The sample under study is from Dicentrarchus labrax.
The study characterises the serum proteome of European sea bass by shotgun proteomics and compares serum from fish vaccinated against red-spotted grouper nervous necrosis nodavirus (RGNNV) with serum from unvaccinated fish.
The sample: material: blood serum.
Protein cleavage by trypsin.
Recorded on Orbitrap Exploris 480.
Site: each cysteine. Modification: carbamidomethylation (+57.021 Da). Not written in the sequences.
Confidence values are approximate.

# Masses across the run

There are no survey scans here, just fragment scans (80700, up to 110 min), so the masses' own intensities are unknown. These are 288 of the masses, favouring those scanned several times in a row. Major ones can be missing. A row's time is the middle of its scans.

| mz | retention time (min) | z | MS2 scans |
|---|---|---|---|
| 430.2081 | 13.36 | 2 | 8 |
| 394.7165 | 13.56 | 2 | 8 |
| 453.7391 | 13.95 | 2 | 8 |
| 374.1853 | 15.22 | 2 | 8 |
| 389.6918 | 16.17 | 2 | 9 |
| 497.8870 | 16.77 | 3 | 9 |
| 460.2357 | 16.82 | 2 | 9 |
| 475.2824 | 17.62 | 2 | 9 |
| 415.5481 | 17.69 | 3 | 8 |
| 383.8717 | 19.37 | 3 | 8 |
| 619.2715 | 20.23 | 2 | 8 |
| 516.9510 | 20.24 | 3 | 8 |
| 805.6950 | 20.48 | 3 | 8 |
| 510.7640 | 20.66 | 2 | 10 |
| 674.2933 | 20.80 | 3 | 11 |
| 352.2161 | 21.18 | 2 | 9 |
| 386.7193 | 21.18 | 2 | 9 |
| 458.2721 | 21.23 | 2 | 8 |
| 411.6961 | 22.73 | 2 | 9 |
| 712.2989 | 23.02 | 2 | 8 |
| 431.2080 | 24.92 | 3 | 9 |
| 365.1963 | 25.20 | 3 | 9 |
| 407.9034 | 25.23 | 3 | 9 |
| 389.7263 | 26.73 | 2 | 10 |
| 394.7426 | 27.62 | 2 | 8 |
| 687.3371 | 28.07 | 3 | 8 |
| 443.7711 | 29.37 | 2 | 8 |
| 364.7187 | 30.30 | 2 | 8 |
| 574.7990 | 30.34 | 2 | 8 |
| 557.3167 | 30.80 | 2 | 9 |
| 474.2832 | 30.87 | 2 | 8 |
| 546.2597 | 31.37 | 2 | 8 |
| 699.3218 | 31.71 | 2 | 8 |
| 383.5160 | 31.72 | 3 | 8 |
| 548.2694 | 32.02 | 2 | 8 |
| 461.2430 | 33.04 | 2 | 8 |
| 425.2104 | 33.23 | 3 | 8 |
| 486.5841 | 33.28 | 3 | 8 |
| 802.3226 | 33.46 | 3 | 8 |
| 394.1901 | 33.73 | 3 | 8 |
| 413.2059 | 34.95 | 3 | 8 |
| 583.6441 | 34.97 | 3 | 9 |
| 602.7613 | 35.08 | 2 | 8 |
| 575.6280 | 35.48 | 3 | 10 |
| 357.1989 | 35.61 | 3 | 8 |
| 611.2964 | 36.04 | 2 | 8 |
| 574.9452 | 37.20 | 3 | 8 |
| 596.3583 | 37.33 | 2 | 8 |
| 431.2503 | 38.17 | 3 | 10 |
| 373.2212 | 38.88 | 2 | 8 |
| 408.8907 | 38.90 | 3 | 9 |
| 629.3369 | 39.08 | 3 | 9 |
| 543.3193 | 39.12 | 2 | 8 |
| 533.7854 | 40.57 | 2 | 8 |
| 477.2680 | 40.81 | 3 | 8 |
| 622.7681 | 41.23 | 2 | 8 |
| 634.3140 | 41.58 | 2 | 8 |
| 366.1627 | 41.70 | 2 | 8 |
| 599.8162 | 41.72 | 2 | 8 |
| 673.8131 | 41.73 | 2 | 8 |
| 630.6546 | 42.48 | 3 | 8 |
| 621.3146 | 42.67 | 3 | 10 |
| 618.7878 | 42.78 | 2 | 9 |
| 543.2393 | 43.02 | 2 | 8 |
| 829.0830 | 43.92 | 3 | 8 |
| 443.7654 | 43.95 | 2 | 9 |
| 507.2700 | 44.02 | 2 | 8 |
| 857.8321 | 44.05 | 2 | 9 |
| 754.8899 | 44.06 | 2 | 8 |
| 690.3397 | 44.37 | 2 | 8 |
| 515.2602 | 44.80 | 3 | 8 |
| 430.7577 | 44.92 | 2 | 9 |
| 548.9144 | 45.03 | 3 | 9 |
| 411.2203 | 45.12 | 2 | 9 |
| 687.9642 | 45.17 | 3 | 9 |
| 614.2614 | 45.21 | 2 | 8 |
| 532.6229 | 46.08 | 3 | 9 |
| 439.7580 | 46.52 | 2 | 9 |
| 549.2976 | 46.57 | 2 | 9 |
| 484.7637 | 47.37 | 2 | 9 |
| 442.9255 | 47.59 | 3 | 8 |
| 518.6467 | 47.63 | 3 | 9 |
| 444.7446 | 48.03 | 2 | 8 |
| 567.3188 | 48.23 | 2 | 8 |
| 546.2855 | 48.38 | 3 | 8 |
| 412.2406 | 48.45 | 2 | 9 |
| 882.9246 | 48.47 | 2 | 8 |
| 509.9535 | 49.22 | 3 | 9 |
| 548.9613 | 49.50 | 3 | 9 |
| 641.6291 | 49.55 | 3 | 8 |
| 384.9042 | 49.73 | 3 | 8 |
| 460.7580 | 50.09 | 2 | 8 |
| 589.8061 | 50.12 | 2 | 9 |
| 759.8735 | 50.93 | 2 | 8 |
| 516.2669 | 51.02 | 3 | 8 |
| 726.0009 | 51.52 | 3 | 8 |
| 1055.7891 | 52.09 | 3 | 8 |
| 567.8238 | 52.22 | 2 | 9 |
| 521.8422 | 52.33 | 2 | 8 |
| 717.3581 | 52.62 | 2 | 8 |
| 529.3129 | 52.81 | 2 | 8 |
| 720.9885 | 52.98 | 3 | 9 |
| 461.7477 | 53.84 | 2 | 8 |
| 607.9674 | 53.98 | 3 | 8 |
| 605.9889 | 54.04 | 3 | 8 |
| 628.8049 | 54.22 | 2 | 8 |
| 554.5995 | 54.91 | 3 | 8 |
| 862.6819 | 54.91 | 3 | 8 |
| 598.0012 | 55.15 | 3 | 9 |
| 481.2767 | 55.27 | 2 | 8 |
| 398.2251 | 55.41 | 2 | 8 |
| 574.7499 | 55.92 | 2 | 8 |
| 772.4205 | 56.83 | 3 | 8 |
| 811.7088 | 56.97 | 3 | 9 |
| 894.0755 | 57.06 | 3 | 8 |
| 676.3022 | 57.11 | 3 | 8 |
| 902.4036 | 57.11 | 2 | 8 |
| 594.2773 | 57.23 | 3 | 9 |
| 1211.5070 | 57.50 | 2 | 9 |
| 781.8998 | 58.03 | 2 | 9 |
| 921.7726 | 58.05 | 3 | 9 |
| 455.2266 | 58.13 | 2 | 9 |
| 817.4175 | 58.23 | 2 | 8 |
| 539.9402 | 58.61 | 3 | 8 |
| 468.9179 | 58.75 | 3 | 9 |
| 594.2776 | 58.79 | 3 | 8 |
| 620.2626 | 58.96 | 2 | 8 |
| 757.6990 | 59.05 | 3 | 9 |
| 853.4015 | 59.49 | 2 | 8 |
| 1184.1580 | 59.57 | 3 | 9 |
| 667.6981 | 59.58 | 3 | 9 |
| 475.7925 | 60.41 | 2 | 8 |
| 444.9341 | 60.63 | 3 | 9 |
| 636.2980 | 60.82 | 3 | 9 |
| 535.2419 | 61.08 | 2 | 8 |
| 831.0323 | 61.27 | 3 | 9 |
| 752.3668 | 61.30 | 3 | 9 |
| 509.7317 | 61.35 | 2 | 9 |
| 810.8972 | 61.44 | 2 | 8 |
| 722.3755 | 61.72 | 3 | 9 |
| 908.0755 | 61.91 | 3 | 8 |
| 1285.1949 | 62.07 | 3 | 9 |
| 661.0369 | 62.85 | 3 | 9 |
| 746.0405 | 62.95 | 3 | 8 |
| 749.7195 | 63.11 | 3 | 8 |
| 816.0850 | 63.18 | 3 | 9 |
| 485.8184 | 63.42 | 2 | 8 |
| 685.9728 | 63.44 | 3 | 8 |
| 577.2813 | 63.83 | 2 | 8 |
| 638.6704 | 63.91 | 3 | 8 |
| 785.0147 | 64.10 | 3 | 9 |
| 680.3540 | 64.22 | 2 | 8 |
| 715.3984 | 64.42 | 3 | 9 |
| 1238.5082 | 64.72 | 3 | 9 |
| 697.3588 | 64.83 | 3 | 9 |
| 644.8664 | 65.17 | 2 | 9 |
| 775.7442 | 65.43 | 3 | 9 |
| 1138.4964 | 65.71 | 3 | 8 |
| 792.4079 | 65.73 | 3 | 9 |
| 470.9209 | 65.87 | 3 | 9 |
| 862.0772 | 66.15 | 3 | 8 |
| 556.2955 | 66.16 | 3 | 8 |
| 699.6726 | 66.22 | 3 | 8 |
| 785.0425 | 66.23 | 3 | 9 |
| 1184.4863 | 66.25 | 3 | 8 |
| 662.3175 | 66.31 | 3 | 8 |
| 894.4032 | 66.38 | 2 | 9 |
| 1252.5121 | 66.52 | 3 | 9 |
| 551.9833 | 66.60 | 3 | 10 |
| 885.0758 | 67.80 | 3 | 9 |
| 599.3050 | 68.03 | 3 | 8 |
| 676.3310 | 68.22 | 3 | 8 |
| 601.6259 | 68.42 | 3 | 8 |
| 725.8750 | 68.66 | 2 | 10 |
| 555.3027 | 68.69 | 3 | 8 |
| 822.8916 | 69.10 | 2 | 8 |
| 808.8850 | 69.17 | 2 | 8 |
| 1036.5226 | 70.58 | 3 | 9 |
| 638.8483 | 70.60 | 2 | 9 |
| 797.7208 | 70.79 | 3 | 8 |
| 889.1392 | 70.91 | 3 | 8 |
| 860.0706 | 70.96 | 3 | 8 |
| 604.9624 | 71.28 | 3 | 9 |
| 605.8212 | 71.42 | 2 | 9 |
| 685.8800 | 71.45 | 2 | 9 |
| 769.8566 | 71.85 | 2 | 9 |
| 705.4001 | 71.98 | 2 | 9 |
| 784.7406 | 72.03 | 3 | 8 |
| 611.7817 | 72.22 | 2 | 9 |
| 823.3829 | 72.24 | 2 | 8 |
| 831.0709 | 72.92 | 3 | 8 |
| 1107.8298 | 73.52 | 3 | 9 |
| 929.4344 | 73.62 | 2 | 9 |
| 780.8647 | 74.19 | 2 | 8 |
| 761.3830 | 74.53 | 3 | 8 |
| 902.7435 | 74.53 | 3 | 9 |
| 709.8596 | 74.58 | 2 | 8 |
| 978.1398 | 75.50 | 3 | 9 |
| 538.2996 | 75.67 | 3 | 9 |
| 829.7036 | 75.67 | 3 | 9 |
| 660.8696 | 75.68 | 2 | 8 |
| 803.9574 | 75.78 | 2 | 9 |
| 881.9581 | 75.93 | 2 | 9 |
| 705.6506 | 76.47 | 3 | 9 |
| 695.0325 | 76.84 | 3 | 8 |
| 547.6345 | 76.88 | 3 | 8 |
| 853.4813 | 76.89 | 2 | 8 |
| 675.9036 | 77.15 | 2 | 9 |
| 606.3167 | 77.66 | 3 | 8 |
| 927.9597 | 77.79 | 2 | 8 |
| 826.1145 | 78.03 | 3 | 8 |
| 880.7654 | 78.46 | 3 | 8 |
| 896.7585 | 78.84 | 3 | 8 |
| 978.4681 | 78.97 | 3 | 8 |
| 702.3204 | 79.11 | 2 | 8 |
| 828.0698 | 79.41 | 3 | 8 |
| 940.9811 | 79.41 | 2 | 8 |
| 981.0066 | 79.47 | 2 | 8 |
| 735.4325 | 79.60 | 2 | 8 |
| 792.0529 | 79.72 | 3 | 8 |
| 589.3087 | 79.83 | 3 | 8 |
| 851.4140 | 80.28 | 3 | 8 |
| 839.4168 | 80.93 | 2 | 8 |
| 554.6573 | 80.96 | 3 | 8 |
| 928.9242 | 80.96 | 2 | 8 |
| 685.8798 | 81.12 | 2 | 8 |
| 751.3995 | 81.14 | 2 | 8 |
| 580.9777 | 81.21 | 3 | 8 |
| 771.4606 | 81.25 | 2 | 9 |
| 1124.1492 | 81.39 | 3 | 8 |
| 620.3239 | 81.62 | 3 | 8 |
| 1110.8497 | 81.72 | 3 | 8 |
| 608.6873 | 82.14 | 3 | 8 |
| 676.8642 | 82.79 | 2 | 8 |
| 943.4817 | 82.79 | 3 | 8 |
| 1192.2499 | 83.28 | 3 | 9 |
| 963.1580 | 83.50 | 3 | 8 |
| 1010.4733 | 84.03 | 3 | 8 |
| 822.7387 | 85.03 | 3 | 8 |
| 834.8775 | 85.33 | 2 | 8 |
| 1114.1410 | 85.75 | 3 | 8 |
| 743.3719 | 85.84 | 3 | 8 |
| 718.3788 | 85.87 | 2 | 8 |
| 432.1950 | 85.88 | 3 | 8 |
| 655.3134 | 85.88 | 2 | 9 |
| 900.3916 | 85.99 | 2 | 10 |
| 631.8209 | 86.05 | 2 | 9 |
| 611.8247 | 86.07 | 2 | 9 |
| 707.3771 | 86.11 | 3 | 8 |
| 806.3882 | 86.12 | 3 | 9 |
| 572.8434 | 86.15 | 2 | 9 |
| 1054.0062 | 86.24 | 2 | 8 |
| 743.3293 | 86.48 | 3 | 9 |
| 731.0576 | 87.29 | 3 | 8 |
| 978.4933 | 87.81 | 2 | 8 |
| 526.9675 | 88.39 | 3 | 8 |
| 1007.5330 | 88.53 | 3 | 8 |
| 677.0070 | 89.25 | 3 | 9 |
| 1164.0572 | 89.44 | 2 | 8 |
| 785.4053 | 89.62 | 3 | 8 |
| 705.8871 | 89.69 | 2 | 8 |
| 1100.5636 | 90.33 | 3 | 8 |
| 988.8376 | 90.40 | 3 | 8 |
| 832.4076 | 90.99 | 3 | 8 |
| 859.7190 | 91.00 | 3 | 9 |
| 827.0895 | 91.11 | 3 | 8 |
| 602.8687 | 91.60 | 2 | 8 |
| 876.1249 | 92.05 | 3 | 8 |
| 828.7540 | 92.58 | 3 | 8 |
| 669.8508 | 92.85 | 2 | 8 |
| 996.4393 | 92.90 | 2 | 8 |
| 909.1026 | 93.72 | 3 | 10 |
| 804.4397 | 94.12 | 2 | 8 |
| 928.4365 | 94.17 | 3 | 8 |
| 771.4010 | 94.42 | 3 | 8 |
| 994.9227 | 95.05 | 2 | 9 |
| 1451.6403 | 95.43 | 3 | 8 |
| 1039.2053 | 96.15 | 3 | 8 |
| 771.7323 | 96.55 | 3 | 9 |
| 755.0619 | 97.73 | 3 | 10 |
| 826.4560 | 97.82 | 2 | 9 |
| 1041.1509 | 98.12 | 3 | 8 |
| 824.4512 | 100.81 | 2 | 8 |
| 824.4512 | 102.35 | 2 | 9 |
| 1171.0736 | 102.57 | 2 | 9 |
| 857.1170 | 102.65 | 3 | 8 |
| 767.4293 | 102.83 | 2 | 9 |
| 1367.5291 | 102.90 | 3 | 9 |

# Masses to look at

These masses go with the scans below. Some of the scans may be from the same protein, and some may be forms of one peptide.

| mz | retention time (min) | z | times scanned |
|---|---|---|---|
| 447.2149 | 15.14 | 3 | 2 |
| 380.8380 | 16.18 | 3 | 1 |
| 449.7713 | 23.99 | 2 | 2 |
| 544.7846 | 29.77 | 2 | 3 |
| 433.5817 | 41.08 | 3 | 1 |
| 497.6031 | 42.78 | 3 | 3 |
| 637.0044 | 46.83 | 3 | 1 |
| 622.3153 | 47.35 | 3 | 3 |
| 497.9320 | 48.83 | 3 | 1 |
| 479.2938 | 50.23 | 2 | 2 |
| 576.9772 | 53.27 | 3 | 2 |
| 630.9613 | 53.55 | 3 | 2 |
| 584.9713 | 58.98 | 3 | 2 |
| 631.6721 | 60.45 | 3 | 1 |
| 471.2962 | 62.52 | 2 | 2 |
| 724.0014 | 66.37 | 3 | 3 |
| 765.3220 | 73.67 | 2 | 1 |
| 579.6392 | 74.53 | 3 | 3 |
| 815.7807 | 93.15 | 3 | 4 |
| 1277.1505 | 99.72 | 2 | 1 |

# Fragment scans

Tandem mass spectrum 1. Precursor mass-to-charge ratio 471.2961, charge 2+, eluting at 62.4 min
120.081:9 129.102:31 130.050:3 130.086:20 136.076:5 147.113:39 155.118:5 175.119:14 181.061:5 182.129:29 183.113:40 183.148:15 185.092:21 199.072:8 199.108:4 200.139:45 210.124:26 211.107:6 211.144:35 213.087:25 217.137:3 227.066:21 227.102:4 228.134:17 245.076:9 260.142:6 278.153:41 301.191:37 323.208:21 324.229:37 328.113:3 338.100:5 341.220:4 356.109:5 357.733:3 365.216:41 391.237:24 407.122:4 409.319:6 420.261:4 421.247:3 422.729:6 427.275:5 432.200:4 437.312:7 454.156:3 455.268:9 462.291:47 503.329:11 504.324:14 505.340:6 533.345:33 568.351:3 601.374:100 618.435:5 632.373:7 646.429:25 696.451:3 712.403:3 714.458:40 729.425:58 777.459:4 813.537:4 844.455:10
Peak annotations: y1-H2O 129.102, y1-NH3 130.086, y1 147.113, internal LP-CO 183.148, a2 200.139, b2-H2O 210.124, b2-NH3 211.107, internal LP 211.144, b2 228.134, y2-H2O 260.142, y2 278.153, y5(2+) 301.191, b3-H2O 323.208, internal LPL 324.229, b3 341.220, y6(2+) 357.733, y3 391.237, b4-H2O 420.261, b4-NH3 421.247, internal LPLI 437.312, internal PLIM 455.268, parent-H2O(2+) 462.291, y4 504.324, b5-H2O 533.345, y5 601.374, b6-H2O 646.429, y6 714.458
Top hit: QVLPLIMK
Match probability: 0.99
Could also be: n/a

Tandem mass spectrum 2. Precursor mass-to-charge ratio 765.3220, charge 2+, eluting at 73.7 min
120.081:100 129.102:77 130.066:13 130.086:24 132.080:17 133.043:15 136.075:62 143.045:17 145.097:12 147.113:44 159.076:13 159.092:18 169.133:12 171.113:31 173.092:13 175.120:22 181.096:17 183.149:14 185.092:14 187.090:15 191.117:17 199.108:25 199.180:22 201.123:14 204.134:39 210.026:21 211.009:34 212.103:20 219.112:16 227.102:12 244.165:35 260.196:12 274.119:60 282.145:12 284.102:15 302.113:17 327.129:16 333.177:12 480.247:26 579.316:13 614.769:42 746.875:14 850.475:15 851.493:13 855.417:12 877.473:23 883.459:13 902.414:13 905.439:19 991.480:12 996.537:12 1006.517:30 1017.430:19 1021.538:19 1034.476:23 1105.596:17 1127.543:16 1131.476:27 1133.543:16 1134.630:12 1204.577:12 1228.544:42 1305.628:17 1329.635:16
Peak annotations: F immonium 120.081, y1-H2O 129.102, y1-NH3 130.086, C(cam) immonium 133.043, Y immonium 136.075, y1 147.113, W immonium 159.092, y2 204.134, a2 274.119, b2-H2O 284.102, b2 302.113, internal PND 327.129, y3 333.177, y4 480.247, y5 579.316, y10(2+) 614.769, y7 902.414, y8 1017.430, y9 1131.476, y10 1228.544
Top hit: DWPNDCYVFEGK
Match probability: 0.99
Could also be: n/a

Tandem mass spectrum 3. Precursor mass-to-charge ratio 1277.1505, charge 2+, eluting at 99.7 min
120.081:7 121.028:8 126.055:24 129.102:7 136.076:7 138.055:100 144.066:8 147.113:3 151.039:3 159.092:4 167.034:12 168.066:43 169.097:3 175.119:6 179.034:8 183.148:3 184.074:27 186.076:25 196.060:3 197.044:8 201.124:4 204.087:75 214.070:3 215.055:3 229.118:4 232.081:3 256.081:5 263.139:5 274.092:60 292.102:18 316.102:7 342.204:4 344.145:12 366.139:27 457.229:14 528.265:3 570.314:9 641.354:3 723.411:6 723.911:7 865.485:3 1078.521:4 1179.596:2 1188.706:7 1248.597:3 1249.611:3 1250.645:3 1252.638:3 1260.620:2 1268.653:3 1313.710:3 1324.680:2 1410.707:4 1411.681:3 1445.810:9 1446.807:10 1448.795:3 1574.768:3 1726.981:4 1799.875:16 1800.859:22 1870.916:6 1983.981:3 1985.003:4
Peak annotations: F immonium 120.081, Y immonium 136.076, y1 175.119, a2 201.124, b2 229.118, b3 344.145, b4 457.229, b5 570.314, y11 1252.638, y13 1410.707, y16 1799.875, y17 1870.916, y18 1983.981
Top hit: DIDLIIAPEYSAGNMFETLTLAR
Match probability: 0.90
Could also be: n/a

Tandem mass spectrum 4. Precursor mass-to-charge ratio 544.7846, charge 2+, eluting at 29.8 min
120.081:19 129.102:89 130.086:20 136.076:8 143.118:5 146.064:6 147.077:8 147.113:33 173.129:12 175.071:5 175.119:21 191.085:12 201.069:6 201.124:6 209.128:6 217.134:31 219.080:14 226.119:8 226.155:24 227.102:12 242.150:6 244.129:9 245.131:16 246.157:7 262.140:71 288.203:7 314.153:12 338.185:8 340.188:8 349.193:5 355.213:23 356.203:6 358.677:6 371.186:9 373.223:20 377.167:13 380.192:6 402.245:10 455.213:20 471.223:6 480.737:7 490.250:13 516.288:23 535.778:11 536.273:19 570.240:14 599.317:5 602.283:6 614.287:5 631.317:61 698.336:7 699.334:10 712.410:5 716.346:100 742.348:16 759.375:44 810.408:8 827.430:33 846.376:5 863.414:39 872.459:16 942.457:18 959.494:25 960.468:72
Peak annotations: F immonium 120.081, y1-H2O 129.102, y1-NH3 130.086, y1 147.113, b2-NH3 209.128, internal PF-CO 217.134, b2 226.155, internal PE 227.102, y2-H2O 244.129, internal PF 245.131, y2 262.140, internal PEI 340.188, b3-H2O 355.213, y6(2+) 358.677, b3 373.223, y3 377.167, internal PEID 455.213, internal PFPE 471.223, y8(2+) 480.737, y4 490.250, parent-H2O(2+) 535.778, parent-NH3(2+) 536.273, internal PEIDD 570.240, b5 599.317, y6-H2O 698.336, internal PFPEID 699.334, y6 716.346, b7-NH3 810.408, b7 827.430, y7 863.414, b8 942.457, y8 960.468
Top hit: KPFPEIDDK
Match probability: 0.99
Could also be: n/a

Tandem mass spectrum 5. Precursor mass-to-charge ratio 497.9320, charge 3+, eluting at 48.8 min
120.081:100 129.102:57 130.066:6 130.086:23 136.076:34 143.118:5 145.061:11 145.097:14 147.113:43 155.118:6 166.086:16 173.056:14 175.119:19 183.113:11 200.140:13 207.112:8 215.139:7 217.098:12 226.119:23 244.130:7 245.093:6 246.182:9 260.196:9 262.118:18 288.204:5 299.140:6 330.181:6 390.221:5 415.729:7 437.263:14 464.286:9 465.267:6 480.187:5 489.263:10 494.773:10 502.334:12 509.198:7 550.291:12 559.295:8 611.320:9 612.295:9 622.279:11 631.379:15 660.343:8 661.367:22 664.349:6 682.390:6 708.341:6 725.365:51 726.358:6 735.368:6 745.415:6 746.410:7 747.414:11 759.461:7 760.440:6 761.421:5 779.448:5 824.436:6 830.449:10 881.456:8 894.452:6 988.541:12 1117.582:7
Peak annotations: F immonium 120.081, y1 175.119, b2-NH3 245.093, b2 262.118, y2 288.204, y7(2+) 437.263, y8(2+) 494.773, y4 502.334, y9-H2O(2+) 550.291, y9(2+) 559.295, y5 631.379, y11-NH3(2+) 664.349, y8 988.541, y9 1117.582
Top hit: FNIEN[Deamidated]NKETLLR
Match probability: 0.90
Could also be: FNIENN[Deamidated]KETLLR (prob. 0.10)
The fragments leave the site open.

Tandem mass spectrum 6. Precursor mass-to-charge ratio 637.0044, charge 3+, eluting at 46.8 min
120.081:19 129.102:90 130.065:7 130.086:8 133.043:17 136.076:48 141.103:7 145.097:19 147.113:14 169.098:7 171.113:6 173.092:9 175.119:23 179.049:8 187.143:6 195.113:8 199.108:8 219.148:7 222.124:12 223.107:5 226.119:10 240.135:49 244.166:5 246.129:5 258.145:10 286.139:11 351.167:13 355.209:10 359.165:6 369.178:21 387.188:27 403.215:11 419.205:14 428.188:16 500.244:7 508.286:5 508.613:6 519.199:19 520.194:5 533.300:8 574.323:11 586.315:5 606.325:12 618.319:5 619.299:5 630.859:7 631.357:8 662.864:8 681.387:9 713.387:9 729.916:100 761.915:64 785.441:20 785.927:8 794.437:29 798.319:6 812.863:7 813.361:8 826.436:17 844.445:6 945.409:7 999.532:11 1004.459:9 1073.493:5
Peak annotations: F immonium 120.081, Y immonium 136.076, y1 175.119, b2-H2O 240.135, b2 258.145, b3-H2O 369.178, b3 387.188, y4-H2O 574.323, y9(2+) 606.325, y10(2+) 662.864, y11-CH4SO(2+) 681.387, y11(2+) 713.387, y12-CH4SO(2+) 729.916, y12(2+) 761.915, y6-NH3 785.441, y13-CH4SO(2+) 794.437, y13(2+) 826.436
Top hit: EKEPTIVYM[Oxidation]PLFNRR
Match probability: 0.90
Could also be: n/a

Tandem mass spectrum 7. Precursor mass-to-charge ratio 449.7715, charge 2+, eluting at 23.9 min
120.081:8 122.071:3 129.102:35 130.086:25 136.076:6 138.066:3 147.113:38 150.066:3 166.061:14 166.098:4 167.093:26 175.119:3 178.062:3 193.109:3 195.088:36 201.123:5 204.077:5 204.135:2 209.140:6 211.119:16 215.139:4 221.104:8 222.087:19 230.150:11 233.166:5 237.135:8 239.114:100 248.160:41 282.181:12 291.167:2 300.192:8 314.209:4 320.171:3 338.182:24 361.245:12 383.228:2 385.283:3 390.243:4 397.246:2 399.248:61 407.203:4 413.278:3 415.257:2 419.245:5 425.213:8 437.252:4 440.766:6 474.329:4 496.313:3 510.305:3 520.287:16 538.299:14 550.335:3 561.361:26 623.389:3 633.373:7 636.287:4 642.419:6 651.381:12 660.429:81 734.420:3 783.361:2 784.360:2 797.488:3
Peak annotations: y1-H2O 129.102, y1-NH3 130.086, y1 147.113, internal SL 201.123, internal HV-CO 209.140, a2 211.119, internal LT 215.139, b2-H2O 221.104, y2-H2O 230.150, internal HV 237.135, b2 239.114, y2 248.160, internal VSL-H2O 282.181, internal VSL 300.192, internal SLL 314.209, b3-H2O 320.171, b3 338.182, y3 361.245, y7-H2O(2+) 390.243, y7(2+) 399.248, b4-H2O 407.203, internal VSLL 413.278, internal SLLT 415.257, b4 425.213, internal HVSL 437.252, parent-H2O(2+) 440.766, y4 474.329, a5 510.305, b5-H2O 520.287, b5 538.299, y5 561.361, a6 623.389, b6-H2O 633.373, y6-H2O 642.419, b6 651.381, y6 660.429, b7-H2O 734.420, y7 797.488
Top hit: THVSLLTK
Match probability: 0.99
Could also be: n/a

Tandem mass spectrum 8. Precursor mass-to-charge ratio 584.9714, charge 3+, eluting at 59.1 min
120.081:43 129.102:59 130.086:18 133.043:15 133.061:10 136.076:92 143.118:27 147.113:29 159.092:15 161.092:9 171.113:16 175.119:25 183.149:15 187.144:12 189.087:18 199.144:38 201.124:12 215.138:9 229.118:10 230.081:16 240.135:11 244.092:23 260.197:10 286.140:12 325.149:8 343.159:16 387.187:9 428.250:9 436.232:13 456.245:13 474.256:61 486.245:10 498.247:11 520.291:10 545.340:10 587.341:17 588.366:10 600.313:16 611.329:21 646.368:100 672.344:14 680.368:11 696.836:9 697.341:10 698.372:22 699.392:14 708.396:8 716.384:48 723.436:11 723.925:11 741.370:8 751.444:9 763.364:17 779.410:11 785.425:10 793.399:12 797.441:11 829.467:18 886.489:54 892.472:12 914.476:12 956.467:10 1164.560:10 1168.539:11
Peak annotations: F immonium 120.081, Y immonium 136.076, y1 175.119, b2-H2O 240.135, b3 387.187, y3 436.232, y11(3+) 456.245, y5 646.368, b6-H2O 680.368, b6 698.372, y6 793.399, b7 797.441, y7-CH4SO 892.472, y7 956.467
Top hit: EKEPTIVYM[Oxidation]PLFNR
Match probability: 0.99
Could also be: n/a

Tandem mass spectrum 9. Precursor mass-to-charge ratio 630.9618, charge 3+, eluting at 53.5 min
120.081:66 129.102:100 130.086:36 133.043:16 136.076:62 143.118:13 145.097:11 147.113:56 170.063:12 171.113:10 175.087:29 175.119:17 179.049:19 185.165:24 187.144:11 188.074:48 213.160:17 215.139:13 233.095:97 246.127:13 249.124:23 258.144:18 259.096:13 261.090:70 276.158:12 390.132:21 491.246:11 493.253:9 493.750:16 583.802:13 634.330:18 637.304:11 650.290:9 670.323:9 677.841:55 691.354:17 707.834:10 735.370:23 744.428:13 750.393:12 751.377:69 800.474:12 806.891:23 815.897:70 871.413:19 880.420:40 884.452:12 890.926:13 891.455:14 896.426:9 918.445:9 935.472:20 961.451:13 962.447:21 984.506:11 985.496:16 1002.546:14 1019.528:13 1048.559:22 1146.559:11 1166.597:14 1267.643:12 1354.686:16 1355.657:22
Peak annotations: F immonium 120.081, y1-H2O 129.102, y1-NH3 130.086, y1 147.113, a2 233.095, y4(2+) 246.127, internal TF 249.124, y2-H2O 258.144, b2 261.090, y2 276.158, b3 390.132, y4 491.246, y9(2+) 583.802, y10(2+) 634.330, y11(2+) 677.841, y6 735.370, y12(2+) 751.377, y13-H2O(2+) 806.891, y13(2+) 815.897, y14-H2O(2+) 871.413, y14(2+) 880.420, y8 1019.528, y9 1166.597, y10 1267.643, y11 1354.686
Top hit: MEEFSTFQRPFSQEK
Match probability: 0.99
Could also be: n/a

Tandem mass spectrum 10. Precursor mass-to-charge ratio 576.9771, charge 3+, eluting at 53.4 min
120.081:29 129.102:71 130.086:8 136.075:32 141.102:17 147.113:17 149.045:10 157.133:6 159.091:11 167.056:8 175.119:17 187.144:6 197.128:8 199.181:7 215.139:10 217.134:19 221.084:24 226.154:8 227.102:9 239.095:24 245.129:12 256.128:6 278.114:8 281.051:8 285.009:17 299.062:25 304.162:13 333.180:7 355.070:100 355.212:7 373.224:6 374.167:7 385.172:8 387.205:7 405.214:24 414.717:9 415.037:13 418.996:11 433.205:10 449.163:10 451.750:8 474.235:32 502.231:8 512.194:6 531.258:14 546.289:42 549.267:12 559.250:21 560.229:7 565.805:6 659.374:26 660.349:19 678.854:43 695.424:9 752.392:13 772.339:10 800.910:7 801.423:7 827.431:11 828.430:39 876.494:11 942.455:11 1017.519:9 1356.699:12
Relative to scan 4, this peptide measures about 640.35 Da heavier. Recurring here: scan 4's b2, b3, b7 and b8. Shifted by that mass, divided by the ion's charge: scan 4's y3 to 1017.519 (y8 here), y6 to 1356.699 (y11 here), y6(2+) to 678.854 (y11(2+) here), y8(2+) to 800.910 (y13(2+) here).
Peak annotations: F immonium 120.081, y1 175.119, b2 226.154, y2 304.162, b3-H2O 355.212, b3 373.224, b7-H2O(2+) 405.214, y3 433.205, y7(2+) 451.750, y4 546.289, y9(2+) 565.805, y5 659.374, y11(2+) 678.854, y12(2+) 752.392, y13(2+) 800.910, b7 827.431, b8 942.455, y8 1017.519, y11 1356.699
Top hit: KPFPEIDDKILEER
Match probability: 0.99
Could also be: n/a

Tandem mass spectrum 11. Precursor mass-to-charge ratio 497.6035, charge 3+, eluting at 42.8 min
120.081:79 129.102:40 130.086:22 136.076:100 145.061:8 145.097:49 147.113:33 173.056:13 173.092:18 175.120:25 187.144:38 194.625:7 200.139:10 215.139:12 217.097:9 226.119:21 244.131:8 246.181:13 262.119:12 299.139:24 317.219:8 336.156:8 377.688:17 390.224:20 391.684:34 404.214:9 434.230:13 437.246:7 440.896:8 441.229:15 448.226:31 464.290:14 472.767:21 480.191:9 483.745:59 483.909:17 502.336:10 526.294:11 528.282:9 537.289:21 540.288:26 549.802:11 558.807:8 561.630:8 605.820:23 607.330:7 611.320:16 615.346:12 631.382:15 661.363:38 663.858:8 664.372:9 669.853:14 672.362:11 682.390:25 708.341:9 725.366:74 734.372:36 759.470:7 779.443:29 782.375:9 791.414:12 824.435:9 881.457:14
Compared with scan 5, this peptide measures about 0.99 Da lighter. Recurring here: scan 5's b2, y1, y4 and y5. Moved by the same mass, divided by the ion's charge: that scan's y9(2+) to 558.807.
Peak annotations: F immonium 120.081, y1 175.120, b2 262.119, y4 502.336, y9-H2O(2+) 549.802, y9(2+) 558.807, y10(2+) 615.346, y5 631.382, y11-NH3(2+) 663.858, y11(2+) 672.362, y6 759.470
Top hit: FNIENNKETLLR
Match probability: 0.99
Could also be: n/a

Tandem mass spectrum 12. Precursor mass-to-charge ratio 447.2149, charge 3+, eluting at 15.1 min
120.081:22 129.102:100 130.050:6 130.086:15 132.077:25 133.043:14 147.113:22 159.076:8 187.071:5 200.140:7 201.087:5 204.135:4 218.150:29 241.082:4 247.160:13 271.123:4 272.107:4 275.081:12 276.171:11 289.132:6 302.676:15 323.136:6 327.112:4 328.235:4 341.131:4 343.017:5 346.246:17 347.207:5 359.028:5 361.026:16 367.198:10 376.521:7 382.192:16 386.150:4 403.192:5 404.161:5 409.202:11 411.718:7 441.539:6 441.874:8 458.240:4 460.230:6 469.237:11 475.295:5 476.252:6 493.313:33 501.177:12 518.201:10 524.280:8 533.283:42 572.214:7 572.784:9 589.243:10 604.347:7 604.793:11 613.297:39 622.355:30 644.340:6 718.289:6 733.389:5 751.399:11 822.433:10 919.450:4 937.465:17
Peak annotations: F immonium 120.081, y1-H2O 129.102, y1-NH3 130.086, C(cam) immonium 133.043, y1 147.113, internal DA-CO 159.076, internal DA 187.071, y2-H2O 200.140, internal AE 201.087, y2 218.150, y4(2+) 247.160, b2 275.081, internal FK 276.171, internal CK 289.132, y5-H2O(2+) 302.676, y3-H2O 328.235, y3 346.246, internal FKA 347.207, y6-H2O(2+) 367.198, b3-NH3 386.150, internal CKD 404.161, y10(3+) 409.202, y7(2+) 411.718, parent-NH3(3+) 441.539, parent-NH3(3+) M+1 441.874, y8-H2O(2+) 460.230, y8(2+) 469.237, internal EFKA 476.252, y4 493.313, b4-NH3 501.177, b4 518.201, y9-H2O(2+) 524.280, y9(2+) 533.283, b5-NH3 572.214, b5 589.243, y5-H2O 604.347, y10(2+) 613.297, y5 622.355, b6 718.289, y6-H2O 733.389, y6 751.399, y7 822.433, y8-H2O 919.450, y8 937.465
Top hit: NCKDAEEFKAK
Match probability: 0.99
Could also be: n/a

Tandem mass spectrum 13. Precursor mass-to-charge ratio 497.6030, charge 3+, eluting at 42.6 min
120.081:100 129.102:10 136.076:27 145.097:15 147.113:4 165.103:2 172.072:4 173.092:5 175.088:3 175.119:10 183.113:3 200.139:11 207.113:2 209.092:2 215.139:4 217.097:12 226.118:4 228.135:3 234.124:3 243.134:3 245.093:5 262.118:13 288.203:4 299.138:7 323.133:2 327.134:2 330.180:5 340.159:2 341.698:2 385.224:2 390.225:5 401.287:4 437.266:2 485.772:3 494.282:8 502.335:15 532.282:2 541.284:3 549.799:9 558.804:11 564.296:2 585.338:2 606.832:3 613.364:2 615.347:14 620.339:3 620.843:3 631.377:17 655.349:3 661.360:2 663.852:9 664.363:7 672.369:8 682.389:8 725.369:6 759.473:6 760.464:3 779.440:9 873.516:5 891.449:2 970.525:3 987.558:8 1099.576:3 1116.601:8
Same precursor as scan 11 and at about the same time. The peaks in common include scan 11's b2, y1, y4, y5, y6, y9(2+), y10(2+) and y11(2+).
Peak annotations: F immonium 120.081, y1 175.119, internal NI-CO 200.139, internal TL 215.139, internal NI 228.135, a2 234.124, internal IE 243.134, b2-NH3 245.093, b2 262.118, y2 288.203, y3 401.287, y7(2+) 437.266, y8-NH3(2+) 485.772, y8(2+) 494.282, y4 502.335, y9-H2O(2+) 549.799, y9(2+) 558.804, y10-NH3(2+) 606.832, y5-H2O 613.364, y10(2+) 615.347, y5 631.377, y11-NH3(2+) 663.852, y11(2+) 672.369, y6 759.473, y7 873.516, y8-NH3 970.525, y8 987.558, y9-NH3 1099.576, y9 1116.601
Top hit: FNIENNKETLLR
Match probability: 0.99
Could also be: n/a

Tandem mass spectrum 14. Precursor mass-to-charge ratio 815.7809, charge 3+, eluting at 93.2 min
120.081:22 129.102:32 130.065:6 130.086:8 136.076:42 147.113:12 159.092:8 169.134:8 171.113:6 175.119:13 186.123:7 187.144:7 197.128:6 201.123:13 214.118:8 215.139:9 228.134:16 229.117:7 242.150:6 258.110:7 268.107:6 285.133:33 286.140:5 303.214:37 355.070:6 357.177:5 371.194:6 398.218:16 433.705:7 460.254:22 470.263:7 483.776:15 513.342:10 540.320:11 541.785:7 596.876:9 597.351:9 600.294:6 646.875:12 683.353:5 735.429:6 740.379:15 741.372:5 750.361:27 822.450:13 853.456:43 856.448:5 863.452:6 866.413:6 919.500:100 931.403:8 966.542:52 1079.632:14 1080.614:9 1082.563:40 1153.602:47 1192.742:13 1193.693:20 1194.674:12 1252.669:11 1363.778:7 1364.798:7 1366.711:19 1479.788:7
Peak annotations: F immonium 120.081, Y immonium 136.076, internal GL 171.113, y1 175.119, internal NV-CO 186.123, internal NV 214.118, internal IN 228.134, internal AGL 242.150, b2 285.133, internal VDA 286.140, y2 303.214, internal DAGL 357.177, b3 398.218, y8(2+) 460.254, b9(2+) 483.776, b10(2+) 540.320, y9(2+) 541.785, b12(2+) 646.875, b6 683.353, b7 740.379, y7 822.450, b8 853.456, y8 919.500, b9 966.542, b10 1079.632, y9 1082.563, y10 1153.602, y11 1252.669, b13 1363.778, y12 1366.711, y13 1479.788
Top hit: FHLVDAGLLINVAYPSFLGDKR
Match probability: 0.99
Could also be: n/a

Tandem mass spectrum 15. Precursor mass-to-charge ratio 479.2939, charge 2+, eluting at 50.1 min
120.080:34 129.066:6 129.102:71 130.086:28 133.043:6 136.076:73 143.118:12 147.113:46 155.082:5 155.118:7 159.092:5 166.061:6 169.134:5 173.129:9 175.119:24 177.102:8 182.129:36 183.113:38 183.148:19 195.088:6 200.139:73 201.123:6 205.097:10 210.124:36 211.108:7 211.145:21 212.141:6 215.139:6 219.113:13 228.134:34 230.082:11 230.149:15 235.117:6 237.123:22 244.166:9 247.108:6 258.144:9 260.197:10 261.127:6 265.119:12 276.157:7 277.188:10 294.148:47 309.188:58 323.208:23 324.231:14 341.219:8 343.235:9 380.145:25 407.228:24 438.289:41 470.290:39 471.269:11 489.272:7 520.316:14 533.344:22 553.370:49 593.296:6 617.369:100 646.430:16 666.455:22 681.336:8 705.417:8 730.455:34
Compared with scan 1, the neutral mass is about 16.00 Da heavier. The peaks in common include scan 1's b2, b3 and y1. Moved by the same mass, divided by the ion's charge: scan 1's y2 to 294.148, y3 to 407.228, y4 to 520.316, y5 to 617.369, y5(2+) to 309.188.
Peak annotations: y1-H2O 129.102, y1-NH3 130.086, y1 147.113, internal LP-CO 183.148, a2 200.139, b2-H2O 210.124, b2-NH3 211.108, internal LP 211.145, b2 228.134, y2-CH4SO 230.149, internal IM[Oxidation] 261.127, y5-CH4SO(2+) 277.188, y2 294.148, y5(2+) 309.188, b3-H2O 323.208, b3 341.219, y3-CH4SO 343.235, y3 407.228, parent-H2O(2+) 470.290, y4 520.316, b5-H2O 533.344, y5-CH4SO 553.370, y5 617.369, b6-H2O 646.430, y6-CH4SO 666.455, y6 730.455
Top hit: QVLPLIM[Oxidation]K
Match probability: 0.99
Could also be: n/a

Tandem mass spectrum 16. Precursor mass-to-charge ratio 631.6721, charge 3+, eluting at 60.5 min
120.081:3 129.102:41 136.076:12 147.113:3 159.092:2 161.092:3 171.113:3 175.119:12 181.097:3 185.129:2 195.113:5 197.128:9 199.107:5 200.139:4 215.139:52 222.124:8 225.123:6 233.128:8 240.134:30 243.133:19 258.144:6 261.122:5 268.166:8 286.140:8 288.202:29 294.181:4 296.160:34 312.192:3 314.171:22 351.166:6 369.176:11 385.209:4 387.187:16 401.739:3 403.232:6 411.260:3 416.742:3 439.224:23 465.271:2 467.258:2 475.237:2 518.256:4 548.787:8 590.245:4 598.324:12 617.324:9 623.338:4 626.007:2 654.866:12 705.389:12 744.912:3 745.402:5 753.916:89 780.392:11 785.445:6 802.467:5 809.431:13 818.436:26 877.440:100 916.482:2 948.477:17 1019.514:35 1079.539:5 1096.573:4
Relative to scan 6, the neutral mass is about 16.00 Da lighter. The peaks in common include scan 6's b2, b3 and y1. Moved by the same mass, divided by the ion's charge: scan 6's y9(2+) to 598.324, y10(2+) to 654.866, y11(2+) to 705.389, y12(2+) to 753.916, y13(2+) to 818.436.
Peak annotations: F immonium 120.081, Y immonium 136.076, y1 175.119, b2-H2O 240.134, b2 258.144, internal PTI-H2O 294.181, internal PTI 312.192, b3-H2O 369.176, b3 387.187, y6(2+) 401.739, internal PTIV 411.260, y7(2+) 467.258, y8(2+) 548.787, y9(2+) 598.324, y10(2+) 654.866, y11(2+) 705.389, y12-H2O(2+) 744.912, y12-NH3(2+) 745.402, y12(2+) 753.916, y6-NH3 785.445, y6 802.467, y13-H2O(2+) 809.431, y13(2+) 818.436, y7-NH3 916.482, y8-NH3 1079.539, y8 1096.573
Top hit: EKEPTIVYMPLFNRR
Match probability: 0.99
Could also be: n/a
Likely interfering peptide: EIAAPYVDDLR [z=2] - b2 243.133, y2 288.202, b3 314.171, b4 385.209, y3 403.232, y4 518.256, y5 617.324, y6 780.392, y7 877.440, y8 948.477, y9 1019.514

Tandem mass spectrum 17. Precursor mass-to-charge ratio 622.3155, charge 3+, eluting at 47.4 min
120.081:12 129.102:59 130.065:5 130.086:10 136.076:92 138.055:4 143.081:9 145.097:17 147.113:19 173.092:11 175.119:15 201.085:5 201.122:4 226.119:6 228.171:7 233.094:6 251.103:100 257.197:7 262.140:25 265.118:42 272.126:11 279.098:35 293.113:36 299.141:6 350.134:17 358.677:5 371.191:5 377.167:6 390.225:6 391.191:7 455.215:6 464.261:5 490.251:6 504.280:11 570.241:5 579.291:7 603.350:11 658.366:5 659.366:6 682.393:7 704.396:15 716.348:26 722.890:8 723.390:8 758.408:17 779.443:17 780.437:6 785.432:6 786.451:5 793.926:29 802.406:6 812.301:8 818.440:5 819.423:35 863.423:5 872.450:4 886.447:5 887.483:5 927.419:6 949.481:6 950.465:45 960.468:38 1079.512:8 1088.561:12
Against scan 4, this peptide measures about 776.37 Da heavier. Recurring here: scan 4's y1, y2, y3, y4, y6, y6(2+), y7 and y8.
Peak annotations: F immonium 120.081, y1-H2O 129.102, y1-NH3 130.086, Y immonium 136.076, internal AA 143.081, y1 147.113, internal AE-CO 173.092, internal AE 201.085, internal VK 228.171, a2 251.103, internal KK 257.197, y2 262.140, internal AAE 272.126, b2 279.098, b3 350.134, y6(2+) 358.677, internal AAEV 371.191, y3 377.167, internal PEID 455.215, y4 490.251, internal PEIDD 570.241, y11(2+) 658.366, y6 716.348, y12(2+) 722.890, y12(2+) M+1 723.390, y13(2+) 758.408, y14(2+) 793.926, b14(2+) 802.406, y7 863.423, y8 960.468, y9 1088.561
Top hit: DYAAEVKKPFPEIDDK
Match probability: 0.99
Could also be: n/a
Likely interfering peptide: YEMDTVLSER [z=2] - y1 175.119, b2 293.113, y3 391.191, y4 504.280, y5 603.350, y6 704.396, y7 819.423, y8 950.465

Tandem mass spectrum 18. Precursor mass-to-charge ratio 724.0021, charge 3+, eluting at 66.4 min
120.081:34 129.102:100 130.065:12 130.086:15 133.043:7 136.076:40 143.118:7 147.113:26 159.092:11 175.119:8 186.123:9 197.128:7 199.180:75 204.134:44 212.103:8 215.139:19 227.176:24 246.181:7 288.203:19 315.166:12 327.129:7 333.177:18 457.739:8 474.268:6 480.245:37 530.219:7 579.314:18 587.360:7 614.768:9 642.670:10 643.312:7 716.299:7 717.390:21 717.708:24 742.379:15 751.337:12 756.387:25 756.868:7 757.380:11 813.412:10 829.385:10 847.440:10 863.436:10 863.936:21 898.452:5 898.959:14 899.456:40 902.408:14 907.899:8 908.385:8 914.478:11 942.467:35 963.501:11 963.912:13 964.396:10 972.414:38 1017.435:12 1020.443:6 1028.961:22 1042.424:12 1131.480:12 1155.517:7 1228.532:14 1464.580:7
Against scan 2, this peptide measures about 640.36 Da heavier. The peaks in common include scan 2's y3, y4, y5, y7, y8, y9, y10 and y10(2+). Shifted by that mass: that scan's b2 to 942.467 (b7 here).
Peak annotations: F immonium 120.081, y1-H2O 129.102, y1-NH3 130.086, C(cam) immonium 133.043, Y immonium 136.076, y1 147.113, W immonium 159.092, y2-H2O 186.123, a2 199.180, y2 204.134, internal PN 212.103, b2 227.176, y3-H2O 315.166, internal PND 327.129, y3 333.177, y4 480.245, internal EERD 530.219, y5 579.314, y10(2+) 614.768, y6 742.379, b6 756.387, y7 902.408, y14(2+) 907.899, a7 914.478, b7 942.467, y15(2+) 972.414, y8 1017.435, y16-NH3(2+) 1020.443, y16(2+) 1028.961, y9 1131.480, y10 1228.532
Top hit: ILEERDWPNDCYVFEGK
Match probability: 0.99
Could also be: n/a

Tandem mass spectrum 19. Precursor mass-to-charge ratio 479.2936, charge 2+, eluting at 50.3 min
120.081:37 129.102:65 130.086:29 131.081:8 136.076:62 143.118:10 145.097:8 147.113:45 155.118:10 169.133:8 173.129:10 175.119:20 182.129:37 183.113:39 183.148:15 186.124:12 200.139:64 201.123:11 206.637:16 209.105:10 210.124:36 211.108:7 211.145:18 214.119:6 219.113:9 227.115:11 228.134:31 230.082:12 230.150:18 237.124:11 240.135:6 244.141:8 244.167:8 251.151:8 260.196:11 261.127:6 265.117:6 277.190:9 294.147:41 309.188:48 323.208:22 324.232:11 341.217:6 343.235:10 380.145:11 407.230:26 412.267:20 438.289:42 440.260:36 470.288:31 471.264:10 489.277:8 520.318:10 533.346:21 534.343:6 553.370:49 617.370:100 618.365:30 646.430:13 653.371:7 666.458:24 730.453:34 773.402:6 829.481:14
Same precursor as scan 15 and at about the same time. Shared peaks include that scan's b3, y1, y2, y3, y4, y5, y5(2+) and y6.
Peak annotations: y1-H2O 129.102, y1-NH3 130.086, y1 147.113, internal LP-CO 183.148, a2 200.139, b2-H2O 210.124, b2-NH3 211.108, internal LP 211.145, b2 228.134, y2-CH4SO 230.150, internal IM[Oxidation] 261.127, y5-CH4SO(2+) 277.190, y2 294.147, y5(2+) 309.188, b3-H2O 323.208, b3 341.217, y3-CH4SO 343.235, y3 407.230, parent-H2O(2+) 470.288, internal PLIM[Oxidation] 471.264, y4 520.318, b5-H2O 533.346, y5-CH4SO 553.370, y5 617.370, b6-H2O 646.430, y6-CH4SO 666.458, y6 730.453
Top hit: QVLPLIM[Oxidation]K
Match probability: 0.99
Could also be: n/a

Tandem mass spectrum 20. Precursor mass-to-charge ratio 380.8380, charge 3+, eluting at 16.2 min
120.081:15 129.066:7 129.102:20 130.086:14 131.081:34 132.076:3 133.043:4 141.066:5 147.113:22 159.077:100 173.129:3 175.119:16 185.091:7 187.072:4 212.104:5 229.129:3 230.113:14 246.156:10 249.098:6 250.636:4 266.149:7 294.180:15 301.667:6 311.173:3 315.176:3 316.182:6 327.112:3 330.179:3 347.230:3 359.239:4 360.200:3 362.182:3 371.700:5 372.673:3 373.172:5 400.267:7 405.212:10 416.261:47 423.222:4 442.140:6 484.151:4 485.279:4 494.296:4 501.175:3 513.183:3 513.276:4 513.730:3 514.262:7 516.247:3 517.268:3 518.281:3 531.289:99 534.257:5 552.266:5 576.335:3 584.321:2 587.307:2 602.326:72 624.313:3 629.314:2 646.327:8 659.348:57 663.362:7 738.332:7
Against scan 12, this peptide measures about 199.13 Da lighter. The peaks in common include scan 12's y1. Shifted by that mass, divided by the ion's charge: that scan's y4 to 294.180 (y2 here), y5 to 423.222 (y3 here), y6 to 552.266 (y4 here), y8 to 738.332 (y6 here), y10(2+) to 513.730 (y8(2+) here).
Peak annotations: F immonium 120.081, y1-H2O 129.102, y1-NH3 130.086, C(cam) immonium 133.043, y1 147.113, y2 294.180, y3-H2O 405.212, y3 423.222, b4-NH3 501.175, y8(2+) 513.730, y4-H2O 534.257, y4 552.266, y6 738.332
Top hit: NCKDAEEFK
Match probability: 0.90
Could also be: n/a

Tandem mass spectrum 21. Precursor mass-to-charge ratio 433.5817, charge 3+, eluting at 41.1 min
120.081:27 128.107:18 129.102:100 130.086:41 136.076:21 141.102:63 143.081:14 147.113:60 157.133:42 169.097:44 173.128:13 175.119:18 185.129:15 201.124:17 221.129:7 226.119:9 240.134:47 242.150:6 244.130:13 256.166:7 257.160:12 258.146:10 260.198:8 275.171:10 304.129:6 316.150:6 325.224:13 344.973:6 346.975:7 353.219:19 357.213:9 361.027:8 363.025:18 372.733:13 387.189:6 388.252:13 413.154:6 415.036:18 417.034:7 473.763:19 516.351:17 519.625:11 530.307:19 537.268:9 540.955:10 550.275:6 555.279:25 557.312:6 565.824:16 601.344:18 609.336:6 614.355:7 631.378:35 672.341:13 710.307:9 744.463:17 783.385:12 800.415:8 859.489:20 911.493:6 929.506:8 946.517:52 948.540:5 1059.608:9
Peak annotations: y1-H2O 129.102, y1-NH3 130.086, a2 141.102, internal AA 143.081, y1 147.113, internal AL-CO 157.133, b2 169.097, internal LS-CO 173.128, internal AL 185.129, internal LS 201.124, b3 240.134, internal LQ 242.150, internal DK 244.130, internal AAL 256.166, y2-H2O 257.160, y2-NH3 258.146, y2 275.171, internal LSD 316.150, a4 325.224, b4 353.219, internal LDK 357.213, y6(2+) 372.733, internal ALSD 387.189, y3 388.252, y8(2+) 473.763, y4 516.351, y9(2+) 530.307, b6-H2O 537.268, b6 555.279, y10-NH3(2+) 557.312, y10(2+) 565.824, y11(2+) 601.344, y5-NH3 614.355, y5 631.378, y6 744.463, b8 783.385, y7 859.489, b9 911.493, y8 946.517, y9 1059.608
Top hit: PAALSDLDKLQK
Match probability: 0.99
Could also be: n/a

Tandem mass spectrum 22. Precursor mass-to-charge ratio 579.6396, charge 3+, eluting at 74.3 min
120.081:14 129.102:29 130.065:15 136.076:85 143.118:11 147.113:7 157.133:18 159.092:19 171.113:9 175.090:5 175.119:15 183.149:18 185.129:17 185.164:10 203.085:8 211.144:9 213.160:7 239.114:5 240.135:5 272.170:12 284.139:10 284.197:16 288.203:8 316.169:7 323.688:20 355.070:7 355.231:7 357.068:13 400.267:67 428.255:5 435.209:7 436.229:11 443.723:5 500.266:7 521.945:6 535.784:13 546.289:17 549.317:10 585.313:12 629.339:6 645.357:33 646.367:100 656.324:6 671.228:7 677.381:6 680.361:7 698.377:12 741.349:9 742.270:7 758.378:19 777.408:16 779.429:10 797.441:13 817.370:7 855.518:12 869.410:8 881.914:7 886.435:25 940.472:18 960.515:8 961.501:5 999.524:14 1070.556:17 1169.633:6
Relative to scan 8, the neutral mass is about 16.00 Da lighter. The peaks in common include that scan's b6, b7, y1, y3 and y5. Shifted by that mass: scan 8's y6 to 777.408, y7 to 940.472.
Peak annotations: F immonium 120.081, Y immonium 136.076, y1 175.119, b2-H2O 240.135, y5(2+) 323.688, y3 436.229, y4 549.317, y5-NH3 629.339, y5 646.367, b6-H2O 680.361, b6 698.377, y6 777.408, b7-H2O 779.429, b7 797.441, y7 940.472
Top hit: EKEPTIVYMPLFNR
Match probability: 0.99
Could also be: n/a

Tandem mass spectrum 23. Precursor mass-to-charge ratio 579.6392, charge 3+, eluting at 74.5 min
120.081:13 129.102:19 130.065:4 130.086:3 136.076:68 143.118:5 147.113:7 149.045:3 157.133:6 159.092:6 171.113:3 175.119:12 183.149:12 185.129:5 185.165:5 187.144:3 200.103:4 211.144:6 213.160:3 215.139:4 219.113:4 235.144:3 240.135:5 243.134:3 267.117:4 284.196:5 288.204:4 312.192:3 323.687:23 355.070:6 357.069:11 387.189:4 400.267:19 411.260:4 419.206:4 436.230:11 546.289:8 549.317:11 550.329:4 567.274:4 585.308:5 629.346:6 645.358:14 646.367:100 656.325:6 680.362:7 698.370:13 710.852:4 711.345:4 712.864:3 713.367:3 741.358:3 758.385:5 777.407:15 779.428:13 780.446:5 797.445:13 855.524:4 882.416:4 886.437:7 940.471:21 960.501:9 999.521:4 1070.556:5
The same precursor as scan 22 and at about the same time. The peaks in common include scan 22's b7, y1, y3, y4, y5, y5(2+), y6 and y7.
Peak annotations: F immonium 120.081, Y immonium 136.076, y1 175.119, internal PL-CO 183.149, internal IV-CO 185.165, internal TI-CO 187.144, internal PL 211.144, internal IV 213.160, internal TI 215.139, b2-H2O 240.135, internal PTI 312.192, y5(2+) 323.687, b3 387.189, internal PTIV 411.260, y3-NH3 419.206, y3 436.230, y4 549.317, b5-H2O 567.274, y5-NH3 629.346, y5 646.367, b6-H2O 680.362, b6 698.370, y6 777.407, b7-H2O 779.428, b7 797.445, y7 940.471, b8 960.501
Top hit: EKEPTIVYMPLFNR
Match probability: 0.99
Could also be: n/a

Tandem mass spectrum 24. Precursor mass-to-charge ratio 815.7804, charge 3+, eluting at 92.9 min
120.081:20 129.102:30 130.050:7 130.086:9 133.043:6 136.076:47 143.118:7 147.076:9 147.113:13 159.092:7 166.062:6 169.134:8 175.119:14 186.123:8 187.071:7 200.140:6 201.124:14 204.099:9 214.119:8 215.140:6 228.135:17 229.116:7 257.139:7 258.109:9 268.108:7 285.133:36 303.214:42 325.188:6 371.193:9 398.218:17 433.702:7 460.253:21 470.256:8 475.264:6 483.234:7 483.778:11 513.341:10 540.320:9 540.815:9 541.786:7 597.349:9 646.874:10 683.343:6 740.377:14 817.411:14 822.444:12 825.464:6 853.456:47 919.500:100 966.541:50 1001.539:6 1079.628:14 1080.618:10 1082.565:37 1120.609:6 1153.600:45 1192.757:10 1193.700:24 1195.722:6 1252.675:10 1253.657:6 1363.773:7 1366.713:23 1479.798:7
The same precursor as scan 14 and at about the same time. The peaks in common include scan 14's y8, y8(2+), y9, y9(2+), y10, y11, y12 and y13.
Peak annotations: F immonium 120.081, Y immonium 136.076, y1 175.119, internal NV-CO 186.123, internal DA 187.071, internal IN-CO 200.140, internal NV 214.119, internal IN 228.135, a2 257.139, b2 285.133, y2 303.214, b3 398.218, y8(2+) 460.253, y4 475.264, b9(2+) 483.778, b10(2+) 540.320, y9(2+) 541.786, b12(2+) 646.874, b6 683.343, b7 740.377, y7 822.444, a8 825.464, b8 853.456, y8 919.500, b9 966.541, b10 1079.628, y9 1082.565, y10 1153.600, y11 1252.675, b13 1363.773, y12 1366.713, y13 1479.798
Top hit: FHLVDAGLLINVAYPSFLGDKR
Match probability: 0.99
Could also be: n/a

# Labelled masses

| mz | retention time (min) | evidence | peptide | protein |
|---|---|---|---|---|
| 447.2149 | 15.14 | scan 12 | NCKDAEEFKAK | PLA2c domain-containing protein (A0A8C4P078) |
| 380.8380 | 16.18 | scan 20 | NCKDAEEFK | PLA2c domain-containing protein (A0A8C4P078) |
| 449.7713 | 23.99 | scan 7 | THVSLLTK | PLA2c domain-containing protein (A0A8C4P078) |
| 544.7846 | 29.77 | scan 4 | KPFPEIDDK | PLA2c domain-containing protein (A0A8C4P078) |
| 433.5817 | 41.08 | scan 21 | PAALSDLDKLQK | PLA2c domain-containing protein (A0A8C4P078) |
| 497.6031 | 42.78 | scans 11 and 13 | FNIENNKETLLR | PLA2c domain-containing protein (A0A8C4P078) |
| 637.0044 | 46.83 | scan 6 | EKEPTIVYM[Oxidation]PLFNRR | PLA2c domain-containing protein (A0A8C4P078) |
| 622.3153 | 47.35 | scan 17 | DYAAEVKKPFPEIDDK | PLA2c domain-containing protein (A0A8C4P078) |
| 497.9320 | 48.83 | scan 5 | FNIEN[Deamidated]NKETLLR (site uncertain) | PLA2c domain-containing protein (A0A8C4P078) |
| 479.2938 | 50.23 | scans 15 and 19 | QVLPLIM[Oxidation]K | PLA2c domain-containing protein (A0A8C4P078) |
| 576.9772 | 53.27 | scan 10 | KPFPEIDDKILEER | PLA2c domain-containing protein (A0A8C4P078) |
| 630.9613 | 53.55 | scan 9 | MEEFSTFQRPFSQEK | PLA2c domain-containing protein (A0A8C4P078) |
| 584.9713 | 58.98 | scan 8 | EKEPTIVYM[Oxidation]PLFNR | PLA2c domain-containing protein (A0A8C4P078) |
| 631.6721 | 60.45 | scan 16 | EKEPTIVYMPLFNRR | PLA2c domain-containing protein (A0A8C4P078) |
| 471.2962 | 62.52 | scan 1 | QVLPLIMK | PLA2c domain-containing protein (A0A8C4P078) |
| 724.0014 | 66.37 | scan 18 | ILEERDWPNDCYVFEGK | PLA2c domain-containing protein (A0A8C4P078) |
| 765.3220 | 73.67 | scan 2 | DWPNDCYVFEGK | PLA2c domain-containing protein (A0A8C4P078) |
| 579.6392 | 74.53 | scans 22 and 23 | EKEPTIVYMPLFNR | PLA2c domain-containing protein (A0A8C4P078) |
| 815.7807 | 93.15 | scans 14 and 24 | FHLVDAGLLINVAYPSFLGDKR | PLA2c domain-containing protein (A0A8C4P078) |
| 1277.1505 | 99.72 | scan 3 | DIDLIIAPEYSAGNMFETLTLAR | PLA2c domain-containing protein (A0A8C4P078) |

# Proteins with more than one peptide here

- Scans 1, 2, 3, 4, 5, 6, 7, 8, 9, 10, 11, 12, 13, 14, 15, 16, 17, 18, 19, 20, 21, 22, 23 and 24: 16 peptides of PLA2c domain-containing protein (LOC127356989, A0A8C4P078). These scans cover residues 322-333, 384-399, 427-545 and 555-566 of its 582 residues.